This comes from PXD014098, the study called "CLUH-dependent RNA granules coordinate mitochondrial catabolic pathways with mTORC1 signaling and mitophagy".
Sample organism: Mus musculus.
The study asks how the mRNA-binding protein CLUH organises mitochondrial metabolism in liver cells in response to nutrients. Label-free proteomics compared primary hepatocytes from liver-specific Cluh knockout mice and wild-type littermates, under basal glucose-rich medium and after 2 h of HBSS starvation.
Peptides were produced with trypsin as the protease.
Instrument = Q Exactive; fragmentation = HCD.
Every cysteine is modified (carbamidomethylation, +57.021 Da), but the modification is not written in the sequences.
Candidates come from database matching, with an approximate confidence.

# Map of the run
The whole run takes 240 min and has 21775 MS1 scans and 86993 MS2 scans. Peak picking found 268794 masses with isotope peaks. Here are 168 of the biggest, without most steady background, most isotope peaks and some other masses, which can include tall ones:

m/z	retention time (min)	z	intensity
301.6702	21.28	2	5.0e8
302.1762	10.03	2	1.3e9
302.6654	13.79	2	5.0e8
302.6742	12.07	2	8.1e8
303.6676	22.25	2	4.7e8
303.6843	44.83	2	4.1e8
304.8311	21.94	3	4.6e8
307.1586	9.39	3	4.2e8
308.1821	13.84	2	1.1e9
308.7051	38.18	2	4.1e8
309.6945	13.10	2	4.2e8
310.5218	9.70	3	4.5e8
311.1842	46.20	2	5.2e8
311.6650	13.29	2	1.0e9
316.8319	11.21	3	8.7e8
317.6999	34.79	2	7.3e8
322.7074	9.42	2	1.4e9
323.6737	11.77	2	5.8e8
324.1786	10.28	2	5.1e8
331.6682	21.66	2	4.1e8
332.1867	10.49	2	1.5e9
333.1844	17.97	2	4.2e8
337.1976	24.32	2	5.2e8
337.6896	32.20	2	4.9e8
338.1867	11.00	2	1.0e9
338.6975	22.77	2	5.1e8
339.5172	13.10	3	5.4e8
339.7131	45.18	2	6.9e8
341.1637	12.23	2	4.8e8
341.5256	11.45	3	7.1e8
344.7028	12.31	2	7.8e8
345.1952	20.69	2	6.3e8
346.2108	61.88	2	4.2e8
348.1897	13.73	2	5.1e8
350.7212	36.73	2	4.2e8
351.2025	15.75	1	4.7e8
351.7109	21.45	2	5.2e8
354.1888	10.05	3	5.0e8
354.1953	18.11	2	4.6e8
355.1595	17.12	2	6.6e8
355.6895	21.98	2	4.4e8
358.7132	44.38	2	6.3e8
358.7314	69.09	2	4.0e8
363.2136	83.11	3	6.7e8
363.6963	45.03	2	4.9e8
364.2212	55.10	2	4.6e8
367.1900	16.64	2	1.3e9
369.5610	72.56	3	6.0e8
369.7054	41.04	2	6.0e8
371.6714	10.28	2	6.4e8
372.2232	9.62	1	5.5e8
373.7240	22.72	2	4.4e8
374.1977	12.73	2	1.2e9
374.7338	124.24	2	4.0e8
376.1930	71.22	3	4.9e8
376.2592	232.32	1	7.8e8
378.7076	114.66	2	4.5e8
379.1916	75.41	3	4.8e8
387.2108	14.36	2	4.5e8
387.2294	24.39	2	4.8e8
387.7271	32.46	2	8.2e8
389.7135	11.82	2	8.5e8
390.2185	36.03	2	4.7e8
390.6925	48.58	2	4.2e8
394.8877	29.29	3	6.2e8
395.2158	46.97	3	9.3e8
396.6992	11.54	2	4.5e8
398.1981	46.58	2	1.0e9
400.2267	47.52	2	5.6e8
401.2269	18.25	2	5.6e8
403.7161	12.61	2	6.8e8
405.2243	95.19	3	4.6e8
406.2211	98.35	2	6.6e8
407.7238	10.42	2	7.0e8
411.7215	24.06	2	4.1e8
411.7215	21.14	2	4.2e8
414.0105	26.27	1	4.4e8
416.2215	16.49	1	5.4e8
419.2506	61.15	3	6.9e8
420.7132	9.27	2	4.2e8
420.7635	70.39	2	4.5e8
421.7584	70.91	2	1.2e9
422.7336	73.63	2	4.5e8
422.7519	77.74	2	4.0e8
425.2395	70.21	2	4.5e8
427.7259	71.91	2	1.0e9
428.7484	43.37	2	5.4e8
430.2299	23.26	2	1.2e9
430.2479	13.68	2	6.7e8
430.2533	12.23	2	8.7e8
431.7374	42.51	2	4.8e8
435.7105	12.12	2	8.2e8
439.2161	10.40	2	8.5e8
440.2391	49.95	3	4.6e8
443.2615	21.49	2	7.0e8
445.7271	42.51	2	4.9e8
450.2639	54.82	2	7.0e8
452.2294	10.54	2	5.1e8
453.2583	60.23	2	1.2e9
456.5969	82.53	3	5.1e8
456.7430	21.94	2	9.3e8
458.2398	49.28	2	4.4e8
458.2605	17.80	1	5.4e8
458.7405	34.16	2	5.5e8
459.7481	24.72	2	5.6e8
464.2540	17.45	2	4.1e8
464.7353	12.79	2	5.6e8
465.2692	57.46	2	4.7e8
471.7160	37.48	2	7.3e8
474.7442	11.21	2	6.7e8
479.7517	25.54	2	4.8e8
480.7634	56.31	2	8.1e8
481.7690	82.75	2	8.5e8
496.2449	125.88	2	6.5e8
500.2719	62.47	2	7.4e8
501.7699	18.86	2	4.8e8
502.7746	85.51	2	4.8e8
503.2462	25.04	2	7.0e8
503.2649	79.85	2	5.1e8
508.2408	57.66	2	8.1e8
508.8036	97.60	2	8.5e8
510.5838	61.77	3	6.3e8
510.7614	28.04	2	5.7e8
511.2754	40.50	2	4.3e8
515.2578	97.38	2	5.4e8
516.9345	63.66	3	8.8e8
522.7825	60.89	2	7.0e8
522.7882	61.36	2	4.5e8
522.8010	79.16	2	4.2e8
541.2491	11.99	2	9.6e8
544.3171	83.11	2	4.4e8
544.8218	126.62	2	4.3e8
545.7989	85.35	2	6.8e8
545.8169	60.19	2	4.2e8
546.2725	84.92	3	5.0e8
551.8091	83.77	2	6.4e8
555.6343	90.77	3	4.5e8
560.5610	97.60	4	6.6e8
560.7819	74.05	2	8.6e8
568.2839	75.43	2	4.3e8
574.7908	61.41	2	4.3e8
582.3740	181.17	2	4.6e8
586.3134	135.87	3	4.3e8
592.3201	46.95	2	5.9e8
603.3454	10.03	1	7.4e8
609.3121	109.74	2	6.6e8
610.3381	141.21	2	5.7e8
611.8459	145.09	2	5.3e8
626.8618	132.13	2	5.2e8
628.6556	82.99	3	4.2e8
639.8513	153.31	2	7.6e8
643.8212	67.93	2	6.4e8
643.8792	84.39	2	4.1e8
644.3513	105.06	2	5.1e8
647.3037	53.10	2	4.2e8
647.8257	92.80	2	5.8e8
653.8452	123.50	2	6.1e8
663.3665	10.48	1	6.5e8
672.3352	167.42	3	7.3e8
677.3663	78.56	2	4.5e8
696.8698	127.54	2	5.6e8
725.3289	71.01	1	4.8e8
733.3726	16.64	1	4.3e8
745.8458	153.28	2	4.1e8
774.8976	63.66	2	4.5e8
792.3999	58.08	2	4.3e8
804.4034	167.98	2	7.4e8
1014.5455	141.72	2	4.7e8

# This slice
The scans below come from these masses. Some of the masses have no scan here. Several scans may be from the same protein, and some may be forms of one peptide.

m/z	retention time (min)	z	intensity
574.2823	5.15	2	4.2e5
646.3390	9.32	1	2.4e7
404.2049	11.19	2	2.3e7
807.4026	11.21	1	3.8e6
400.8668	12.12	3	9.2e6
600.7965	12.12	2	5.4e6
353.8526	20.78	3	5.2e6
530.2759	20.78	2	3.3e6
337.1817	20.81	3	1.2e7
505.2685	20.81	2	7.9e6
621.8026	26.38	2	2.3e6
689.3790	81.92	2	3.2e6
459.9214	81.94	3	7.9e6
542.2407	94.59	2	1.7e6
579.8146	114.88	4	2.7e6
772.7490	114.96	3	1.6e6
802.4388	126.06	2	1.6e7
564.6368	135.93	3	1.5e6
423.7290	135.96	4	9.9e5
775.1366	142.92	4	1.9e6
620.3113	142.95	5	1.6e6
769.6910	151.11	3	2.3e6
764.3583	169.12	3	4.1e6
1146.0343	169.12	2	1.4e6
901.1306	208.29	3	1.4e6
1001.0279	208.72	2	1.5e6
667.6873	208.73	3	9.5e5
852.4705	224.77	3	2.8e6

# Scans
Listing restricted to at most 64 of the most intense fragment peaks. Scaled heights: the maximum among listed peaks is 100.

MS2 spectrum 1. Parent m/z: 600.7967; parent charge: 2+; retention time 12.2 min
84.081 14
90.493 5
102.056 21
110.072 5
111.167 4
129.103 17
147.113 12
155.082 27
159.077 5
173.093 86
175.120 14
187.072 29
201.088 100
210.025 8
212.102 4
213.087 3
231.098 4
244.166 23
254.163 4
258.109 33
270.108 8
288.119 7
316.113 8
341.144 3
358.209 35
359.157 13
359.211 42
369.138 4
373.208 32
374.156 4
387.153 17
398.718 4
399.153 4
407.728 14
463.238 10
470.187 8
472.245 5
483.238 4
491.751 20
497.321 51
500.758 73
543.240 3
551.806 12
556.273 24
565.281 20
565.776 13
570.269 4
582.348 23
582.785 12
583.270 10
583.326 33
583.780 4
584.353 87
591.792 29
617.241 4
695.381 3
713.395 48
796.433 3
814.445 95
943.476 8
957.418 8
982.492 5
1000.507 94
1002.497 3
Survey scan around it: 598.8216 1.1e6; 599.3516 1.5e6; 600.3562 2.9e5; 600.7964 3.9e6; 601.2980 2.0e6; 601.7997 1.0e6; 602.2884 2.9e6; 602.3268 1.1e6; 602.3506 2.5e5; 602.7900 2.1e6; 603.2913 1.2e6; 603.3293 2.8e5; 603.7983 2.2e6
Rank 1: AEGETESPRPK (firm)
From: Insulin-induced gene 2 protein (Insig2, Q91WG1)
What each peak is: immonium K-NH3 84.081; immonium E 102.056; y1-H2O+ 129.103; y1+ 147.113; internal-EG-CO 159.077; a2+ 173.093; internal-EG 187.072; b2+ 201.088; internal-ET-H2O 213.087; internal-ET 231.098; y2+ 244.166; internal-PR 254.163; b3+ 258.109; internal-GET-H2O 270.108; internal-GET 288.119; internal-EGE 316.113; a4+ 359.157; b4-H2O+ 369.138; b4+ 387.153; y7-H2O++ 398.718; y7++ 407.728; y8-H2O++ 463.238; b5-H2O+ 470.187; y8++ 472.245; y9-H2O++ 491.751; y4+ 497.321; y9++ 500.758; y10-H2O++ 556.273; y10++ 565.281; y5+ 584.353; parent-H2O++ 591.792; b6+ 617.241; y6-H2O+ 695.381; y6+ 713.395; y7-H2O+ 796.433; y7+ 814.445; y9-H2O+ 982.492; y9+ 1000.507

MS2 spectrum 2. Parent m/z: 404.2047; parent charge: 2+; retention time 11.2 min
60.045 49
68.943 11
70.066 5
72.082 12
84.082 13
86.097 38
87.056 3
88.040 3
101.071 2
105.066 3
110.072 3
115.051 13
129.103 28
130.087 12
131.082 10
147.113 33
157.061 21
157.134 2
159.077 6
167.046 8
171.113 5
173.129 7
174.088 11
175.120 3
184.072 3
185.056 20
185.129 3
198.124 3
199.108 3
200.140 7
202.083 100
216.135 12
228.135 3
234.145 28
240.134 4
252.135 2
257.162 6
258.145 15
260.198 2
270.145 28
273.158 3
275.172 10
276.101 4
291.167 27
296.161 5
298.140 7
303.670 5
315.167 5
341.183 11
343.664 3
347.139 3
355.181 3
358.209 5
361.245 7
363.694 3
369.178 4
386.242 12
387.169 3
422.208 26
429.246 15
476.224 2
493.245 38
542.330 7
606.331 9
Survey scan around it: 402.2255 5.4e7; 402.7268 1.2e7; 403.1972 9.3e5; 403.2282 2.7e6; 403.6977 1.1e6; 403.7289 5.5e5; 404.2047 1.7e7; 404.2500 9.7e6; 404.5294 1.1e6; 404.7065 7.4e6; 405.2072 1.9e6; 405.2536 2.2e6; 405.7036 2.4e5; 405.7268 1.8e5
Rank 1: SNIAM(ox)QK (firm)
From: Glycine N-acyltransferase (Glyat, Q91XE0)
What each peak is: a1+ 60.045; immonium K-NH3 84.082; immonium L/I 86.097; immonium N 87.056; immonium Q 101.071; y1-H2O+ 129.103; y1-NH3+ 130.087; y1+ 147.113; internal-IA-CO 157.134; a2+ 174.088; b2-H2O+ 184.072; b2-NH3+ 185.056; internal-IA 185.129; internal-NI-CO 200.140; b2+ 202.083; internal-NI 228.135; y2-H2O+ 257.162; y2-NH3+ 258.145; y2+ 275.172; internal-M(ox)Q 276.101; b3-NH3+ 298.140; y5++ 303.670; b3+ 315.167; internal-AM(ox)Q 347.139; y3-CH4SO+ 358.209; b4-NH3+ 369.178; y3+ 422.208; y4-CH4SO+ 429.246; y4+ 493.245; y5-CH4SO+ 542.330; y5+ 606.331

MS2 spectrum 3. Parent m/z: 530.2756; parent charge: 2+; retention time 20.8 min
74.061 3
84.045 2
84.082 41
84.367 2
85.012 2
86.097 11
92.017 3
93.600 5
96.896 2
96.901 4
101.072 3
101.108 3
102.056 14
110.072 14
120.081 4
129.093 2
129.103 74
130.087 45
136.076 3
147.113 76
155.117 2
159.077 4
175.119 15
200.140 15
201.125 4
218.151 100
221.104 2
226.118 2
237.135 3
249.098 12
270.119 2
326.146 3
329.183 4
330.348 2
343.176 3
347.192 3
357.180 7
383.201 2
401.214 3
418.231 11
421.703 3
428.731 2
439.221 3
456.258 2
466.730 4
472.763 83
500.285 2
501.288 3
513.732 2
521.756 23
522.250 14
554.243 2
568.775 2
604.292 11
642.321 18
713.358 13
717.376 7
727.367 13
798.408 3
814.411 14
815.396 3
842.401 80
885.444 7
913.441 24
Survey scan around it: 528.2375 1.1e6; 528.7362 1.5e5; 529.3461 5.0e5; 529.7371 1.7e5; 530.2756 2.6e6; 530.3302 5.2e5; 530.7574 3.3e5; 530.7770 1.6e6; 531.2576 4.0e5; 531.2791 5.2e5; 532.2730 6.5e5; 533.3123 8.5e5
Rank 1: DARIGEAEAK (firm)
From: Flotillin-1 (Flot1, O08917)
What each peak is: immonium E-H2O 84.045; immonium K-NH3 84.082; immonium L/I 86.097; immonium K 101.108; immonium E 102.056; y1-H2O+ 129.103; y1-NH3+ 130.087; y1+ 147.113; a2+ 159.077; y2-H2O+ 200.140; y2-NH3+ 201.125; y2+ 218.151; b3-NH3+ 326.146; y3-H2O+ 329.183; b3+ 343.176; y3+ 347.192; b7++ 357.180; y4+ 418.231; b8++ 421.703; y8-NH3++ 428.731; b4+ 456.258; y9++ 472.763; parent-NH3++ 521.756; y6+ 604.292; b6+ 642.321; b7+ 713.358; y7+ 717.376; a8+ 814.411; b8+ 842.401; a9+ 885.444; b9+ 913.441

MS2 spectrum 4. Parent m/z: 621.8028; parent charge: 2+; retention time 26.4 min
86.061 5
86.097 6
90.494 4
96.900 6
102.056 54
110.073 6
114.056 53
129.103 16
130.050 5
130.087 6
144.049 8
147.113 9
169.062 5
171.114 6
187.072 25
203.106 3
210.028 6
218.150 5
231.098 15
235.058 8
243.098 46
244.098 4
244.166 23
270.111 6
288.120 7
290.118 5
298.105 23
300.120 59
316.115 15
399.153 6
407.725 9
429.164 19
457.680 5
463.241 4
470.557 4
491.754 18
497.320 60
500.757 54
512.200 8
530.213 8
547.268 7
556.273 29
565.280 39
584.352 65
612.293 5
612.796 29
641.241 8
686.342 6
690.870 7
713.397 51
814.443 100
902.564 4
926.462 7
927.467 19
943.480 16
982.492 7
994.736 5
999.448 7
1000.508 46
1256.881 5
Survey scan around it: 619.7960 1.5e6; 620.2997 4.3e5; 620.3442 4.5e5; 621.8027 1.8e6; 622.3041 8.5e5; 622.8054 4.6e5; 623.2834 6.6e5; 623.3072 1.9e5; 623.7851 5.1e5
Against scan 1, this peptide measures about 42.01 Da heavier. Recurring here: that scan's y4+, y5+, y6+, y7+, y7++, y9+, y9++ and y10++. Moved by the same mass: that scan's b2+ to 243.098, b3+ to 300.120, b4+ to 429.164.
Rank 1: (ac)-AEGETESPRPK (firm)
From: Insulin-induced gene 2 protein (Insig2, Q91WG1)
What each peak is: a1+ 86.061; immonium E 102.056; b1+ 114.056; y1-H2O+ 129.103; y1-NH3+ 130.087; y1+ 147.113; internal-EG-H2O 169.062; internal-EG 187.072; internal-ET 231.098; b2+ 243.098; y2+ 244.166; internal-GET-H2O 270.111; internal-GET 288.120; internal-EGE-H2O 298.105; b3+ 300.120; internal-EGE 316.115; y7++ 407.725; b4+ 429.164; y8-H2O++ 463.241; y9-H2O++ 491.754; y4+ 497.320; y9++ 500.757; b5-H2O+ 512.200; b5+ 530.213; y10-H2O++ 556.273; y10++ 565.280; y5+ 584.352; parent-H2O++ 612.796; b6-H2O+ 641.241; y6+ 713.397; y7+ 814.443; y8-NH3+ 926.462; y8+ 943.480; y9-H2O+ 982.492; b9+ 999.448; y9+ 1000.508

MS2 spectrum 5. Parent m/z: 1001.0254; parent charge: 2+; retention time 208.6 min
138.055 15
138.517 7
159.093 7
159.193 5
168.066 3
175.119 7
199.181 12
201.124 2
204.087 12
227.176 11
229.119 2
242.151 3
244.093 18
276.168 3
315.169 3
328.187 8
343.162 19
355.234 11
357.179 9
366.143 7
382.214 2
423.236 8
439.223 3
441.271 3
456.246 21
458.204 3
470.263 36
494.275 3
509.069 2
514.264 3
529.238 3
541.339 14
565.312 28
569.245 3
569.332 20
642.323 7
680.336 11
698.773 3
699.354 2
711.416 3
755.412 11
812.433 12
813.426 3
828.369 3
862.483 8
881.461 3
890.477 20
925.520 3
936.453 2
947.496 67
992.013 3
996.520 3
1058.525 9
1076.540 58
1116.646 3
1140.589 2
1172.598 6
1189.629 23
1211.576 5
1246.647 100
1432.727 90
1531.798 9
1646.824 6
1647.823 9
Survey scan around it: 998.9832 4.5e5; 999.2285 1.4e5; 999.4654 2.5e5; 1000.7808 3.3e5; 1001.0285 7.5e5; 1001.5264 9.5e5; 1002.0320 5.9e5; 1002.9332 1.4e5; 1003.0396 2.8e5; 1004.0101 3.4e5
Rank 1: LIQDVWGIEGPIDAAFTR (firm)
From: Vitronectin (Vtn, P29788)
What each peak is: immonium W 159.093; y1+ 175.119; a2+ 199.181; internal-ID-CO 201.124; b2+ 227.176; internal-ID 229.119; internal-IQ 242.151; internal-QD 244.093; y2+ 276.168; internal-QDV 343.162; b3+ 355.234; internal-IQD 357.179; y3+ 423.236; internal-IQDV 456.246; internal-DVWG 458.204; b4+ 470.263; y4+ 494.275; a5+ 541.339; y5+ 565.312; b5+ 569.332; y6+ 680.336; b6+ 755.412; b7+ 812.433; y8+ 890.477; b8+ 925.520; y9+ 947.496; y10-H2O+ 1058.525; y10+ 1076.540; y11-NH3+ 1172.598; y11+ 1189.629; y12+ 1246.647; y13+ 1432.727; y14+ 1531.798; y15+ 1646.824; y15+ isotope 1647.823

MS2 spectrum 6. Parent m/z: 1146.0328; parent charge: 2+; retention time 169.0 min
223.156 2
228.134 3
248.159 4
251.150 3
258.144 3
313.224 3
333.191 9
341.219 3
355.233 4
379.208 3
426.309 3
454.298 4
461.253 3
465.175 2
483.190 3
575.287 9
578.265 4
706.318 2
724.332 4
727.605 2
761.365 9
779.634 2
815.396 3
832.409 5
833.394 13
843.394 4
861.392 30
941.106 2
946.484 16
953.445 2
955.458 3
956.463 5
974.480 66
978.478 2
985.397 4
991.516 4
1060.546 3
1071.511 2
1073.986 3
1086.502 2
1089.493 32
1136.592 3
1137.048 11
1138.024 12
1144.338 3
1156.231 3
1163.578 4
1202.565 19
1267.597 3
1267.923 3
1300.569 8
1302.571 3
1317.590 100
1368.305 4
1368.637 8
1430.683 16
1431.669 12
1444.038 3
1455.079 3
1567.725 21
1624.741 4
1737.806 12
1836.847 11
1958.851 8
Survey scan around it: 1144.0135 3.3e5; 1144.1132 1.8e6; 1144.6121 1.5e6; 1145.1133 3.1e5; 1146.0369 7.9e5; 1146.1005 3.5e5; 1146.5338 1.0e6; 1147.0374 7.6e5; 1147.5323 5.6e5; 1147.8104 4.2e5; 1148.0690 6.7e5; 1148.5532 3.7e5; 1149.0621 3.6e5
Rank 1: MSYTLQHLPMPCAWNQWK (firm)
From: Glycine N-acyltransferase (Glyat, Q91XE0)
What each peak is: internal-HL-CO 223.156; internal-HL 251.150; y2+ 333.191; internal-LQH 379.208; y3+ 461.253; b4-H2O+ 465.175; b4+ 483.190; y4+ 575.287; b5-H2O+ 578.265; b6-H2O+ 706.318; b6+ 724.332; y5+ 761.365; y6-NH3+ 815.396; y6+ 832.409; a7+ 833.394; b7-H2O+ 843.394; b7+ 861.392; a8+ 946.484; y15++ 955.458; b8-H2O+ 956.463; b8+ 974.480; b9+ 1071.511; y8+ 1089.493; parent-H2O++ 1137.048; b10+ 1202.565; y10-NH3+ 1300.569; y10+ 1317.590; y11+ 1430.683; y12+ 1567.725; b16+ 1958.851

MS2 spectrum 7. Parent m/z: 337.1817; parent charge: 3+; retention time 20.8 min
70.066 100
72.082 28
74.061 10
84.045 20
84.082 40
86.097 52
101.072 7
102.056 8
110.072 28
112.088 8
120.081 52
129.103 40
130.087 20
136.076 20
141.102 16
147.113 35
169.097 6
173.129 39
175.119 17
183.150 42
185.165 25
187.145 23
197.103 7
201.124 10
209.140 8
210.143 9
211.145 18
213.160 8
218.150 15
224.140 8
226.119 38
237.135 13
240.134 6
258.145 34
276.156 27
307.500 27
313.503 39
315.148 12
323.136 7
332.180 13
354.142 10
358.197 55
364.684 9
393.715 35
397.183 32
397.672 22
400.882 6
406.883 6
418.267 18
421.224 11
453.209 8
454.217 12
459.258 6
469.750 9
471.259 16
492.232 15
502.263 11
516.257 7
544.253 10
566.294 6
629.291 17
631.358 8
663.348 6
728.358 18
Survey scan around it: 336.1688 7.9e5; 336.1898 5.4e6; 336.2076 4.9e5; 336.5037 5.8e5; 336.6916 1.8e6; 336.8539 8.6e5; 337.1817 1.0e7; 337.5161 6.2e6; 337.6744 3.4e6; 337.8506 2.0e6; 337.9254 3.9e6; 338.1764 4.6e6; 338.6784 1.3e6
Rank 1: APIVHTDEK (firm)
From: Nuclear pore membrane glycoprotein 210 (Nup210, Q9QY81)
What each peak is: immonium P 70.066; immonium V 72.082; y1++ 74.061; immonium E-H2O 84.045; immonium K-NH3 84.082; immonium L/I 86.097; immonium E 102.056; immonium H 110.072; y1-H2O+ 129.103; y1-NH3+ 130.087; a2+ 141.102; y1+ 147.113; b2+ 169.097; y2-H2O+ 258.145; y2+ 276.156; y8+++ 313.503; y5++ 315.148; internal-HTD 354.142; y6++ 364.684; y7++ 421.224; internal-VHTD 453.209; y8++ 469.750; y4+ 492.232; y5+ 629.291; internal-PIVHTD 663.348; y6+ 728.358

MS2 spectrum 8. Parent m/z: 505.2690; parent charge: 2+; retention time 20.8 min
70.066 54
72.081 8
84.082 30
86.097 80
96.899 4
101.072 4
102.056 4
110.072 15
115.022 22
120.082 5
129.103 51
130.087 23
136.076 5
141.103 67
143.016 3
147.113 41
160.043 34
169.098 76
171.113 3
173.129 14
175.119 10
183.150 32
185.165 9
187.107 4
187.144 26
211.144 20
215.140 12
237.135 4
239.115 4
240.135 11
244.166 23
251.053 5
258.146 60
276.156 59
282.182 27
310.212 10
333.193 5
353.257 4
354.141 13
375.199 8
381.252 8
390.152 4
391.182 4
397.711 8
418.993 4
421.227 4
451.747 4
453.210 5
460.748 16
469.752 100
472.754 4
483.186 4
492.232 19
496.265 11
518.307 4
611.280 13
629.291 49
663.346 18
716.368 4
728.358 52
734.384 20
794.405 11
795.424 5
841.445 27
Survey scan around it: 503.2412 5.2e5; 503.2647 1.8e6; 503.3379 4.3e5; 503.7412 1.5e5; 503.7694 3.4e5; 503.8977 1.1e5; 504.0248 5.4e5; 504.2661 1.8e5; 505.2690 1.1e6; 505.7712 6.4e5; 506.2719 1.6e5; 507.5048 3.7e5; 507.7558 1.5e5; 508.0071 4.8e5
Same neutral mass as scan 7, in a different charge state and at about the same time. The peaks in common include scan 7's b2+, y1+, y2+, y4+, y5+, y6+, y7++ and y8++.
Rank 1: APIVHTDEK (firm)
From: Nuclear pore membrane glycoprotein 210 (Nup210, Q9QY81)
What each peak is: immonium P 70.066; immonium V 72.081; immonium K-NH3 84.082; immonium L/I 86.097; immonium E 102.056; immonium H 110.072; y1-H2O+ 129.103; y1-NH3+ 130.087; a2+ 141.103; y1+ 147.113; b2+ 169.098; internal-PI-CO 183.150; internal-PI 211.144; internal-VH 237.135; internal-HT 239.115; y2-H2O+ 258.146; y2+ 276.156; b3+ 282.182; internal-PIV 310.212; a4+ 353.257; internal-HTD 354.141; b4+ 381.252; y3+ 391.182; y7++ 421.227; internal-VHTD 453.210; y8-H2O++ 460.748; y8++ 469.752; internal-HTDE 483.186; y4+ 492.232; parent-H2O++ 496.265; b5+ 518.307; y5-H2O+ 611.280; y5+ 629.291; internal-PIVHTD 663.346; b7-H2O+ 716.368; y6+ 728.358; b7+ 734.384; y7+ 841.445

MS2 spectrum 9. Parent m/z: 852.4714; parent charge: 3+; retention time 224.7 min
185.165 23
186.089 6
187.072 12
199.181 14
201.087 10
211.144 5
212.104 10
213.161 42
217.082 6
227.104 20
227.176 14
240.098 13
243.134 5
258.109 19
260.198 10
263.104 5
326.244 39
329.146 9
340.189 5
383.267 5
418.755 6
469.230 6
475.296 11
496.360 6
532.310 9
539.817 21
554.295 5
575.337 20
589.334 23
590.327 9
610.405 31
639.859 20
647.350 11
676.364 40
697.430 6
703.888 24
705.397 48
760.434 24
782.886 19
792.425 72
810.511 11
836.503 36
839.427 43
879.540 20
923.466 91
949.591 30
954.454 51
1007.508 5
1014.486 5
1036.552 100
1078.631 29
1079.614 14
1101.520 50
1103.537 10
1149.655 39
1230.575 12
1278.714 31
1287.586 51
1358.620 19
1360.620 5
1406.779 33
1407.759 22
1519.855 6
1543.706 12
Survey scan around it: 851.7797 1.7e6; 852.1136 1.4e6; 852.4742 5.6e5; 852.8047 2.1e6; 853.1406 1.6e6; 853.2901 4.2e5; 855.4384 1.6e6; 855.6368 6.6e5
Rank 1: LRLLNPEIEAEQILMSPNSFIK (firm)
From: Nuclear pore membrane glycoprotein 210 (Nup210, Q9QY81)
What each peak is: internal-LL-CO 199.181; internal-EA 201.087; internal-NP 212.104; internal-PE 227.104; internal-LL 227.176; internal-EQ-H2O 240.098; internal-EI 243.134; internal-EQ 258.109; y2+ 260.198; internal-AEQ 329.146; internal-PEI 340.189; b7++ 418.755; internal-PEIE 469.230; b8++ 475.296; b4+ 496.360; b9++ 539.817; b10++ 575.337; y5-H2O+ 590.327; b5+ 610.405; b11++ 639.859; b12++ 703.888; y6+ 705.397; b13++ 760.434; y7+ 792.425; b7+ 836.503; y8+ 923.466; b8+ 949.591; y9+ 1036.552; b9+ 1078.631; b10+ 1149.655; b11+ 1278.714; b12+ 1406.779; b13+ 1519.855

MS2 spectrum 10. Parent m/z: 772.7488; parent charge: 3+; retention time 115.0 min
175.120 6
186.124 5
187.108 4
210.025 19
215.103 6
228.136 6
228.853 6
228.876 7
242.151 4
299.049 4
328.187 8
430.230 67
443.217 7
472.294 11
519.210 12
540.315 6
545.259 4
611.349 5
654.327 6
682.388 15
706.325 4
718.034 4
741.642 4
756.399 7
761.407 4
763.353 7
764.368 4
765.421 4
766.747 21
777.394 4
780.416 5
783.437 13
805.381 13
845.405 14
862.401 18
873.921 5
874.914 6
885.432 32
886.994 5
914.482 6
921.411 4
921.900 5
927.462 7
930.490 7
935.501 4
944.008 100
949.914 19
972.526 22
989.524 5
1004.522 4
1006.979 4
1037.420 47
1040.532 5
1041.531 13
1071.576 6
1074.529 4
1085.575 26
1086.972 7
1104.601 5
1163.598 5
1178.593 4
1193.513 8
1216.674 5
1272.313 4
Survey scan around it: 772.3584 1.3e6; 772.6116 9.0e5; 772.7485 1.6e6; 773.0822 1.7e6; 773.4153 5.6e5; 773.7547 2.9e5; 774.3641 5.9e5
Rank 1: LQTNRDGAAILSYRVLDGPEK (firm)
From: Nuclear pore membrane glycoprotein 210 (Nup210, Q9QY81)
What each peak is: y3++ 187.108; b2+ 242.151; internal-VLD 328.187; y4+ 430.230; y5+ 545.259; parent-H2O+++ 766.747; b14++ 780.416; b9+ 927.462; y17++ 930.490; b17-NH3++ 935.501; b17++ 944.008; b18++ 972.526; b10+ 1040.532; b20++ 1085.575; y10+ 1163.598

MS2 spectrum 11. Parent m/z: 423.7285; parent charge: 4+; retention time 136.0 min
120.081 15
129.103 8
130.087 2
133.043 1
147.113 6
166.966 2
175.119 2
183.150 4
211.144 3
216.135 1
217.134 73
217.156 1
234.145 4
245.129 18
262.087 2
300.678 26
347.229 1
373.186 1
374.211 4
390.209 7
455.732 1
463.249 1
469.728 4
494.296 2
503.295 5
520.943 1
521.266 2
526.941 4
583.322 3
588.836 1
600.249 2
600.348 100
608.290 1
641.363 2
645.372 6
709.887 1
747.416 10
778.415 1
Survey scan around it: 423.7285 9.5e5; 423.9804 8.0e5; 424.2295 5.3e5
Rank 1: LCEIERIHFFLSK (good)
From: Protein DEK (Dek, Q7TNV0)
What each peak is: immonium F 120.081; y1-H2O+ 129.103; y1-NH3+ 130.087; immonium C(cam) 133.043; y1+ 147.113; y2-H2O+ 216.135; y2+ 234.145; y3+ 347.229; y4+ 494.296; y12+++ 526.941; y9++ 588.836; y5+ 641.363; y10++ 645.372; y11++ 709.887; y6+ 778.415

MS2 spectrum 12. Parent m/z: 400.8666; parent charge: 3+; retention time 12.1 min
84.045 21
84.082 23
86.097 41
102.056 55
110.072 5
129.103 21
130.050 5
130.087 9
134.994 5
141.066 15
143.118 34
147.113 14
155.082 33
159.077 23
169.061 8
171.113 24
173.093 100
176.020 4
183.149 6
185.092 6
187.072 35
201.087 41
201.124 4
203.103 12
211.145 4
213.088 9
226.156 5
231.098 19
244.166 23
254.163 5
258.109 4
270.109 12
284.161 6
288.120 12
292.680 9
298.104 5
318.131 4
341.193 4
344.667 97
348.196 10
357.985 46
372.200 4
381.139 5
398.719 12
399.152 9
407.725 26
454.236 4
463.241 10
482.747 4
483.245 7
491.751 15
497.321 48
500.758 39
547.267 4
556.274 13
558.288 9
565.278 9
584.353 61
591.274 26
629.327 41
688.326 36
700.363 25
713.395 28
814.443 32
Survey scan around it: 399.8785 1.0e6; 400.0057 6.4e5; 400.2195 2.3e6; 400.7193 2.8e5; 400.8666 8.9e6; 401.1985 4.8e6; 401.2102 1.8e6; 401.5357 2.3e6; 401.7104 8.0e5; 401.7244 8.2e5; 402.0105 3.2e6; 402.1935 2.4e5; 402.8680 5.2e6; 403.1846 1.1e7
The same neutral mass as scan 1, at another charge and at about the same time. Shared peaks include scan 1's y2+, y4+, y5+, y6+, y7+, y7++, y9++ and y10++.
Rank 1: AEGETESPRPK (firm)
From: Insulin-induced gene 2 protein (Insig2, Q91WG1)
What each peak is: immonium E-H2O 84.045; immonium K-NH3 84.082; immonium E 102.056; y1-H2O+ 129.103; y1-NH3+ 130.087; y1+ 147.113; a2+ 173.093; b2+ 201.087; y2-H2O+ 226.156; y2+ 244.166; b3+ 258.109; internal-GET-H2O 270.109; internal-GET 288.120; y5++ 292.680; internal-TES 318.131; internal-SPR 341.193; y6-H2O++ 348.196; y7-H2O++ 398.719; y7++ 407.725; y8-H2O++ 463.241; y9-H2O++ 491.751; y4+ 497.321; y9++ 500.758; y10-H2O++ 556.274; y10++ 565.278; y5+ 584.353; y6+ 713.395; y7+ 814.443

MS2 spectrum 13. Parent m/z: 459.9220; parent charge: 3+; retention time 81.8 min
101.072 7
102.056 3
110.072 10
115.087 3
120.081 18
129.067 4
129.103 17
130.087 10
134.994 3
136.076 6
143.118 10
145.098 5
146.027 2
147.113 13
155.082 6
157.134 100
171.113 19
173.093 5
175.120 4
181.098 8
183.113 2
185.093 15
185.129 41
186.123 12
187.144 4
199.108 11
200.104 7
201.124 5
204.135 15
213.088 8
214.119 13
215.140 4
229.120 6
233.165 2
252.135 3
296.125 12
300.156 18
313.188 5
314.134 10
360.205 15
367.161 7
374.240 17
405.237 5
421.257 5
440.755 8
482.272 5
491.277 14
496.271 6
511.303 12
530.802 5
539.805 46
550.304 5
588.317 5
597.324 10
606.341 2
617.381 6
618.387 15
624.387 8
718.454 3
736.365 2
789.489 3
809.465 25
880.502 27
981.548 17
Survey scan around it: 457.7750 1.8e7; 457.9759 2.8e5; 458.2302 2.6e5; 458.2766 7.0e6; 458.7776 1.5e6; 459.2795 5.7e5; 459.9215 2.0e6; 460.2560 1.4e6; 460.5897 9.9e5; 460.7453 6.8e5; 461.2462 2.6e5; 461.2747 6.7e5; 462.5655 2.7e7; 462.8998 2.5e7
Rank 1: ALDPTAGQLHGLGK (firm)
From: Nuclear pore membrane glycoprotein 210 (Nup210, Q9QY81)
What each peak is: immonium Q 101.072; immonium H 110.072; internal-AG 129.067; y1-H2O+ 129.103; y1-NH3+ 130.087; internal-GL-CO 143.118; internal-TA-CO 145.098; y1+ 147.113; internal-TA-H2O 155.082; a2+ 157.134; internal-GL 171.113; internal-TA 173.093; internal-PT-H2O 181.098; internal-DP-CO 185.093; b2+ 185.129; y2-H2O+ 186.123; internal-PT 199.108; internal-LD-CO 201.124; y2+ 204.135; internal-DP 213.088; internal-LD 229.120; internal-DPT-H2O 296.125; b3+ 300.156; internal-DPT 314.134; y11+++ 360.205; y4+ 374.240; y8++ 405.237; internal-LHGL 421.257; y9++ 440.755; y10-H2O++ 482.272; y10++ 491.277; y5+ 511.303; y11-H2O++ 530.802; y11++ 539.805; y12-H2O++ 588.317; y12++ 597.324; y6+ 624.387; b8-H2O+ 736.365; y8+ 809.465; y9+ 880.502; y10+ 981.548

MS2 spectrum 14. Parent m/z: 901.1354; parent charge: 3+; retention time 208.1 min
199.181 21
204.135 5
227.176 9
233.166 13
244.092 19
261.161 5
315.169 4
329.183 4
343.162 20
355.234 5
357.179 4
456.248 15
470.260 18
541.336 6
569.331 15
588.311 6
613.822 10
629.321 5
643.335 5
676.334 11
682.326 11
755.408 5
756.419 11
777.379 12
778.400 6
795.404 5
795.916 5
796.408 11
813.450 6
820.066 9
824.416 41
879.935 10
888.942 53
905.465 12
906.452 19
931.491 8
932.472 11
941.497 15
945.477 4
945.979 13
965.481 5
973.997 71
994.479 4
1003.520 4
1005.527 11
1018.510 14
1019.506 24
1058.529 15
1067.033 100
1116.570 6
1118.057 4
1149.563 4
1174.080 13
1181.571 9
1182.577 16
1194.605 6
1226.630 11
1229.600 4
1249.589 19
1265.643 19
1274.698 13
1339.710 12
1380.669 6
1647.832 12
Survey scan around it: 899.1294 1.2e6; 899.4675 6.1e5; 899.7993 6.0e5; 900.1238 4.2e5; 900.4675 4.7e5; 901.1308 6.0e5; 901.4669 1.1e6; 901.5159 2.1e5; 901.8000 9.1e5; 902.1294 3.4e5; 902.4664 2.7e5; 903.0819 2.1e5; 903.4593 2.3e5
Against scan 5, the neutral mass is about 700.35 Da heavier. Shared peaks include scan 5's b2+, b3+, b4+, b5+ and b6+. Shifted by that mass: scan 5's y4+ to 1194.605 (y10+ here), y5+ to 1265.643 (y11+ here), y6+ to 1380.669 (y12+ here), y9+ to 1647.832 (y15+ here).
Rank 1: LIQDVWGIEGPIDAAFTRINCQGK (firm)
From: Vitronectin (Vtn, P29788)
What each peak is: a2+ 199.181; y2+ 204.135; b2+ 227.176; internal-QD 244.092; y3-NH3+ 315.169; internal-QDV 343.162; b3+ 355.234; internal-IQD 357.179; internal-IQDV 456.248; b4+ 470.260; a5+ 541.336; b5+ 569.331; y12-NH3++ 682.326; b6+ 755.408; b7-NH3+ 795.404; y14++ 795.916; y15++ 824.416; y16-H2O++ 879.935; y16++ 888.942; y17++ 945.477; y18-NH3++ 965.481; y18++ 973.997; y19-NH3++ 1058.529; y19++ 1067.033; y20++ 1116.570; y21++ 1174.080; y10+ 1194.605; y22-NH3++ 1229.600; y11+ 1265.643; y12+ 1380.669; y15+ 1647.832

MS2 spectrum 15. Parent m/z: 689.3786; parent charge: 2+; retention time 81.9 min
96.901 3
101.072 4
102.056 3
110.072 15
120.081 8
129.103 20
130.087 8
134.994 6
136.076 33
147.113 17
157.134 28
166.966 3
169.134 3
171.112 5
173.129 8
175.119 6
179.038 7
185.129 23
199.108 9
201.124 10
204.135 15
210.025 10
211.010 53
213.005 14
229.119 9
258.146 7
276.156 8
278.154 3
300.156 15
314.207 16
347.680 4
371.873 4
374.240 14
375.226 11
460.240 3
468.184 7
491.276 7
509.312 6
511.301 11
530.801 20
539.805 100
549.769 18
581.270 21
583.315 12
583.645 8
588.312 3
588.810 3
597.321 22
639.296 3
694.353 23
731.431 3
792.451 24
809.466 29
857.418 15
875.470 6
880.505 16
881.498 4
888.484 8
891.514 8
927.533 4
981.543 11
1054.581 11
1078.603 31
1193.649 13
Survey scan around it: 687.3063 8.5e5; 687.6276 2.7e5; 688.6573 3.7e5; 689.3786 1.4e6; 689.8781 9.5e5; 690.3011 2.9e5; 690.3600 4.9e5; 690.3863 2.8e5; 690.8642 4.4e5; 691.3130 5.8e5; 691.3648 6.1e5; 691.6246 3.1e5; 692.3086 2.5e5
Same neutral mass as scan 13, at another charge and at about the same time. Recurring here: scan 13's y4+, y5+, y8+, y9+, y10+, y10++, y11++ and y12++.
Rank 1: ALDPTAGQLHGLGK (firm)
From: Nuclear pore membrane glycoprotein 210 (Nup210, Q9QY81)
What each peak is: immonium Q 101.072; immonium H 110.072; y1-H2O+ 129.103; y1-NH3+ 130.087; y1+ 147.113; a2+ 157.134; internal-GL 171.112; b2+ 185.129; internal-PT 199.108; internal-LD-CO 201.124; y2+ 204.135; internal-LD 229.119; b3+ 300.156; y4+ 374.240; y10++ 491.276; y5+ 511.301; y11-H2O++ 530.801; y11++ 539.805; y12-H2O++ 588.312; y12-NH3++ 588.810; y12++ 597.321; y8+ 809.466; y9+ 880.505; y10+ 981.543; y11+ 1078.603

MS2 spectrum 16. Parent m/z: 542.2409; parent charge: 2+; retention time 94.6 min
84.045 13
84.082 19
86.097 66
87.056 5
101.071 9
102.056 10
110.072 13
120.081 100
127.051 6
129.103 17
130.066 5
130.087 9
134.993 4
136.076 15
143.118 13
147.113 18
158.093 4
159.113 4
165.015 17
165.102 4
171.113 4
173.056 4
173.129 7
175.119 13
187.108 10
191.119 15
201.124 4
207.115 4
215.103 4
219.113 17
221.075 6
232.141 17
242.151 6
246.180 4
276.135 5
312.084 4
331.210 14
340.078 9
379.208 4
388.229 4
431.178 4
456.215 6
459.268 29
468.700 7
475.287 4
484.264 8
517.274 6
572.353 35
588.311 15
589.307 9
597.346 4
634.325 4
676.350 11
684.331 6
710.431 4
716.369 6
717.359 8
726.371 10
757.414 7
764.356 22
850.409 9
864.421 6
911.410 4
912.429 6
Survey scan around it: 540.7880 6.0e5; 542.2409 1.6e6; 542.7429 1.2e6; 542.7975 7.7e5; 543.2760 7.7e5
Rank 1: no confident match

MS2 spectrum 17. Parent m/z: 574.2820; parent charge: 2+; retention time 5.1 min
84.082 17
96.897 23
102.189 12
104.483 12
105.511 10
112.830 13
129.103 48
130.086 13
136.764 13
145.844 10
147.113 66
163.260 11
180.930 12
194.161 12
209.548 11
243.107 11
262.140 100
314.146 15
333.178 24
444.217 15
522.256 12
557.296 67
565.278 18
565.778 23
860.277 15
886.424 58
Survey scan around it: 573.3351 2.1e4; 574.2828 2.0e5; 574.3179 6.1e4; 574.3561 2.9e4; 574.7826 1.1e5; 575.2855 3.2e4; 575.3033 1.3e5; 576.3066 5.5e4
Rank 1: no reliable match

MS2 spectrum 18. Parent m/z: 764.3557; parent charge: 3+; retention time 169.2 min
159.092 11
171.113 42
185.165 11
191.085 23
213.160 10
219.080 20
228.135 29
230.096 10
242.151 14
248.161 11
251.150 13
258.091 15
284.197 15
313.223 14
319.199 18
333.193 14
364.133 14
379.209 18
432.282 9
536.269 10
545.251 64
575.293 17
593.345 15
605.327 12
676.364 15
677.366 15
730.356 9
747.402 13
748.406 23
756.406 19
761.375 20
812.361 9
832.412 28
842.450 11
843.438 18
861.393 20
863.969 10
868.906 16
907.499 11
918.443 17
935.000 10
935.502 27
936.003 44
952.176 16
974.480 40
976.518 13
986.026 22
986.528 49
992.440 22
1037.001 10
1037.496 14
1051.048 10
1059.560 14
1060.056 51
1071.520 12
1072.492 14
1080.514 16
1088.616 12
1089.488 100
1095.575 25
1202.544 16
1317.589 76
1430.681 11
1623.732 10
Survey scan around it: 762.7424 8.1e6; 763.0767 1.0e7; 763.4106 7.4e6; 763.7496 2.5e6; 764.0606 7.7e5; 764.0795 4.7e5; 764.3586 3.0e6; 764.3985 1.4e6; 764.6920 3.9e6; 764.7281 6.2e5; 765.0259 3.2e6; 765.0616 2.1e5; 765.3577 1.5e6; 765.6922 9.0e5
The same neutral mass as scan 6, at another charge and at about the same time. Shared peaks include that scan's b8+, y2+, y4+, y5+, y6+, y8+, y10+ and y11+.
Rank 1: MSYTLQHLPMPCAWNQWK (firm)
From: Glycine N-acyltransferase (Glyat, Q91XE0)
What each peak is: immonium W 159.092; a2+ 191.085; b2+ 219.080; internal-PC-CO 230.096; internal-LQ 242.151; internal-HL 251.150; internal-PC 258.091; y2+ 333.193; b3-H2O+ 364.133; internal-LQH 379.209; b9++ 536.269; y8++ 545.251; y4+ 575.293; y5+ 761.375; y6+ 832.412; b7+ 861.393; b8+ 974.480; y7+ 992.440; y16++ 1037.001; y16++ isotope 1037.496; y17++ 1080.514; y8+ 1089.488; y10+ 1317.589; y11+ 1430.681

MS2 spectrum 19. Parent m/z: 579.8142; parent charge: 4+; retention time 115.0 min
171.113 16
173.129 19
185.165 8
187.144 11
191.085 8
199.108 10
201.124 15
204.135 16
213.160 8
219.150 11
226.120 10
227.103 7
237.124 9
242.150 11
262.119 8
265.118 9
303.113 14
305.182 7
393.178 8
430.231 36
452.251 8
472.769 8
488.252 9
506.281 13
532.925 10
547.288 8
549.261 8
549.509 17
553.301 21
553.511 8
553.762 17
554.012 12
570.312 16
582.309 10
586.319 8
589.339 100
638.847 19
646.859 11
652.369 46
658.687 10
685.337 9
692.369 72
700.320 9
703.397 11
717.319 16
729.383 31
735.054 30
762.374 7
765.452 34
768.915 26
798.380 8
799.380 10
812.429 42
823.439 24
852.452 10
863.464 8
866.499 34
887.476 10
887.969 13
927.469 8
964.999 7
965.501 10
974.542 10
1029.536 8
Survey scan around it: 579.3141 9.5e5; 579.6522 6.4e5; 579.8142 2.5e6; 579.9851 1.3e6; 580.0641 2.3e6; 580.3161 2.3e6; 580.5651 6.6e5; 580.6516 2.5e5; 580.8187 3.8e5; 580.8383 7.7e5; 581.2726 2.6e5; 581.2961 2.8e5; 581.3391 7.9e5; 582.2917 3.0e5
The same neutral mass as scan 10, in a different charge state and at about the same time. The peaks in common include that scan's b2+, b9+ and y4+.
Rank 1: LQTNRDGAAILSYRVLDGPEK (good)
From: Nuclear pore membrane glycoprotein 210 (Nup210, Q9QY81)
What each peak is: b2+ 242.150; y4+ 430.231; y10++ 582.309; y11++ 638.847; y18+++ 658.687; y19+++ 692.369; y20+++ 735.054; y16++ 852.452; b9+ 927.469; y19-NH3++ 1029.536

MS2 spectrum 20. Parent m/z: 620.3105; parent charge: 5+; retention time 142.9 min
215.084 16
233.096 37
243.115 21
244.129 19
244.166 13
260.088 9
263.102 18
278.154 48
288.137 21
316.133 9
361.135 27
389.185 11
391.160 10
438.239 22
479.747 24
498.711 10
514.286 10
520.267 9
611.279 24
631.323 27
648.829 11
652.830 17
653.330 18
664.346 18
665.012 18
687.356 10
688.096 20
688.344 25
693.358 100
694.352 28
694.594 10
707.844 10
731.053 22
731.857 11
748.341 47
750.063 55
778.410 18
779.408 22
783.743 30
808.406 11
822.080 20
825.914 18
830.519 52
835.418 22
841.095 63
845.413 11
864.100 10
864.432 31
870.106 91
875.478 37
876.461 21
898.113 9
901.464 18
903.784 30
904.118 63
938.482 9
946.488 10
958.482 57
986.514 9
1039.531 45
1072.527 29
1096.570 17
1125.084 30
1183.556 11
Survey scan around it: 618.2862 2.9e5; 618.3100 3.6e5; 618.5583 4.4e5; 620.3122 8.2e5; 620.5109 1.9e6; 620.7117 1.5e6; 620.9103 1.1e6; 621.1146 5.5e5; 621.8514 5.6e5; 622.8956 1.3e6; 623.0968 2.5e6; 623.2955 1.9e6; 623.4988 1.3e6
Rank 1: GVMTTSGDTGLSVIRAHDVQNPLHFGEMK (firm)
From: Nuclear pore membrane glycoprotein 210 (Nup210, Q9QY81)
What each peak is: internal-MT-H2O 215.084; internal-MT 233.096; internal-SGD 260.088; y2+ 278.154; b3+ 288.137; internal-TSGD 361.135; b4+ 389.185; y8++ 479.747; y5+ 611.279; y16+++ 631.323; y17+++ 664.346; y18+++ 693.358; y12++ 707.844; y19+++ 731.053; y6+ 748.341; y20+++ 750.063; y21+++ 783.743; y22+++ 822.080; y23+++ 841.095; y24+++ 870.106; y25+++ 903.784; y25+++ isotope 904.118; y16++ 946.488; y8+ 958.482; y18++ 1039.531; y9+ 1072.527; y10-NH3+ 1183.556

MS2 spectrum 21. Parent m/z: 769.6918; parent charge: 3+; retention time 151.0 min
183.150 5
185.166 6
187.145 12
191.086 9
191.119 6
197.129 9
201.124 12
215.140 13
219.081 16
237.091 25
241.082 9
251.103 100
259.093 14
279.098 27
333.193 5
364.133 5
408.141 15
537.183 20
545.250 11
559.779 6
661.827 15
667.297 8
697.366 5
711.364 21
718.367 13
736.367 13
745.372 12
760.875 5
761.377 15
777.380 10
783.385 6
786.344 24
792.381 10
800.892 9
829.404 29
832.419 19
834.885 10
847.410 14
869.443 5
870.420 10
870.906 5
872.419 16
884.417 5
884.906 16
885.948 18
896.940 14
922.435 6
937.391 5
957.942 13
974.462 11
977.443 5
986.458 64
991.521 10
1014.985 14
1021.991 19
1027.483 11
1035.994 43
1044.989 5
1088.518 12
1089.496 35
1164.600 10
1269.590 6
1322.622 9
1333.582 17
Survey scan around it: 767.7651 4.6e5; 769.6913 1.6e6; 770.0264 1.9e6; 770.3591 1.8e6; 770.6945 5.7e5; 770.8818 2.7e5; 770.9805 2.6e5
Rank 1: DYEEIGPSICRHNPVFGVMS (good)
What each peak is: internal-PV 197.129; internal-SI 201.124; y2-H2O+ 219.081; y2+ 237.091; internal-EE-H2O 241.082; a2+ 251.103; internal-EE 259.093; b2+ 279.098; b3+ 408.141; b4+ 537.183; y7-H2O+ 718.367; y7+ 736.367; b13++ 786.344; y14-NH3++ 792.381; y14++ 800.892; y15++ 829.404; y8-H2O+ 832.419; b14++ 834.885; b15++ 884.417; y16++ 885.948; b16++ 957.942; b17-H2O++ 977.443; b17++ 986.458; y18++ 1014.985; b18-NH3++ 1027.483; b18++ 1035.994

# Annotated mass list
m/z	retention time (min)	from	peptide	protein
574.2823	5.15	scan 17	unlabelled	-
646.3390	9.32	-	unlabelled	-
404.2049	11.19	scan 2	SNIAM(ox)QK	Glyat
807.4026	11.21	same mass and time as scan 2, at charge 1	SNIAM(ox)QK	Glyat
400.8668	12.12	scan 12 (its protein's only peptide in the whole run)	AEGETESPRPK	Insig2 (rests on one peptide)
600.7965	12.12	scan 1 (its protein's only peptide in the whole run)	AEGETESPRPK	Insig2 (rests on one peptide)
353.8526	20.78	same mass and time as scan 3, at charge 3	DARIGEAEAK	Flot1
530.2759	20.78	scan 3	DARIGEAEAK	Flot1
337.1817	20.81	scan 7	APIVHTDEK	Nup210
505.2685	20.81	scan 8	APIVHTDEK	Nup210
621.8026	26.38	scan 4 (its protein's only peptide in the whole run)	(ac)-AEGETESPRPK	Insig2 (rests on one peptide)
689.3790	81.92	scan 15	ALDPTAGQLHGLGK	Nup210
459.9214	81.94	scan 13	ALDPTAGQLHGLGK	Nup210
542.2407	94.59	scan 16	unlabelled	-
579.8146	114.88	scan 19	LQTNRDGAAILSYRVLDGPEK	Nup210
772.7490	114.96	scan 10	LQTNRDGAAILSYRVLDGPEK	Nup210
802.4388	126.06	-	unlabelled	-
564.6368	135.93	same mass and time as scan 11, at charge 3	LCEIERIHFFLSK	Dek
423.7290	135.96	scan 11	LCEIERIHFFLSK	Dek
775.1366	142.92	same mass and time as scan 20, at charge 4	GVMTTSGDTGLSVIRAHDVQNPLHFGEMK	Nup210
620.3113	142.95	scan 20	GVMTTSGDTGLSVIRAHDVQNPLHFGEMK	Nup210
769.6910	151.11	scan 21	DYEEIGPSICRHNPVFGVMS	-
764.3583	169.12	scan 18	MSYTLQHLPMPCAWNQWK	Glyat
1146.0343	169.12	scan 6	MSYTLQHLPMPCAWNQWK	Glyat
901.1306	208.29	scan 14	LIQDVWGIEGPIDAAFTRINCQGK	Vtn
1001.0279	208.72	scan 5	LIQDVWGIEGPIDAAFTR	Vtn
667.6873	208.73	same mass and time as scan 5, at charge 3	LIQDVWGIEGPIDAAFTR	Vtn
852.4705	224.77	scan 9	LRLLNPEIEAEQILMSPNSFIK	Nup210

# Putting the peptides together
- Scans 2, 6 and 18: 2 peptides of Glycine N-acyltransferase (Glyat, Q91XE0). These scans cover residues 268-292 of its 296 residues.
- Scans 5 and 14: 2 peptides of Vitronectin (Vtn, P29788). These scans cover residues 194-217 of its 478 residues.
- Scans 7, 8, 9, 10, 13, 15, 19 and 20: 5 peptides of Nuclear pore membrane glycoprotein 210 (Nup210, Q9QY81). These scans cover residues 501-529, 1259-1272 and 1286-1337 of its 1886 residues.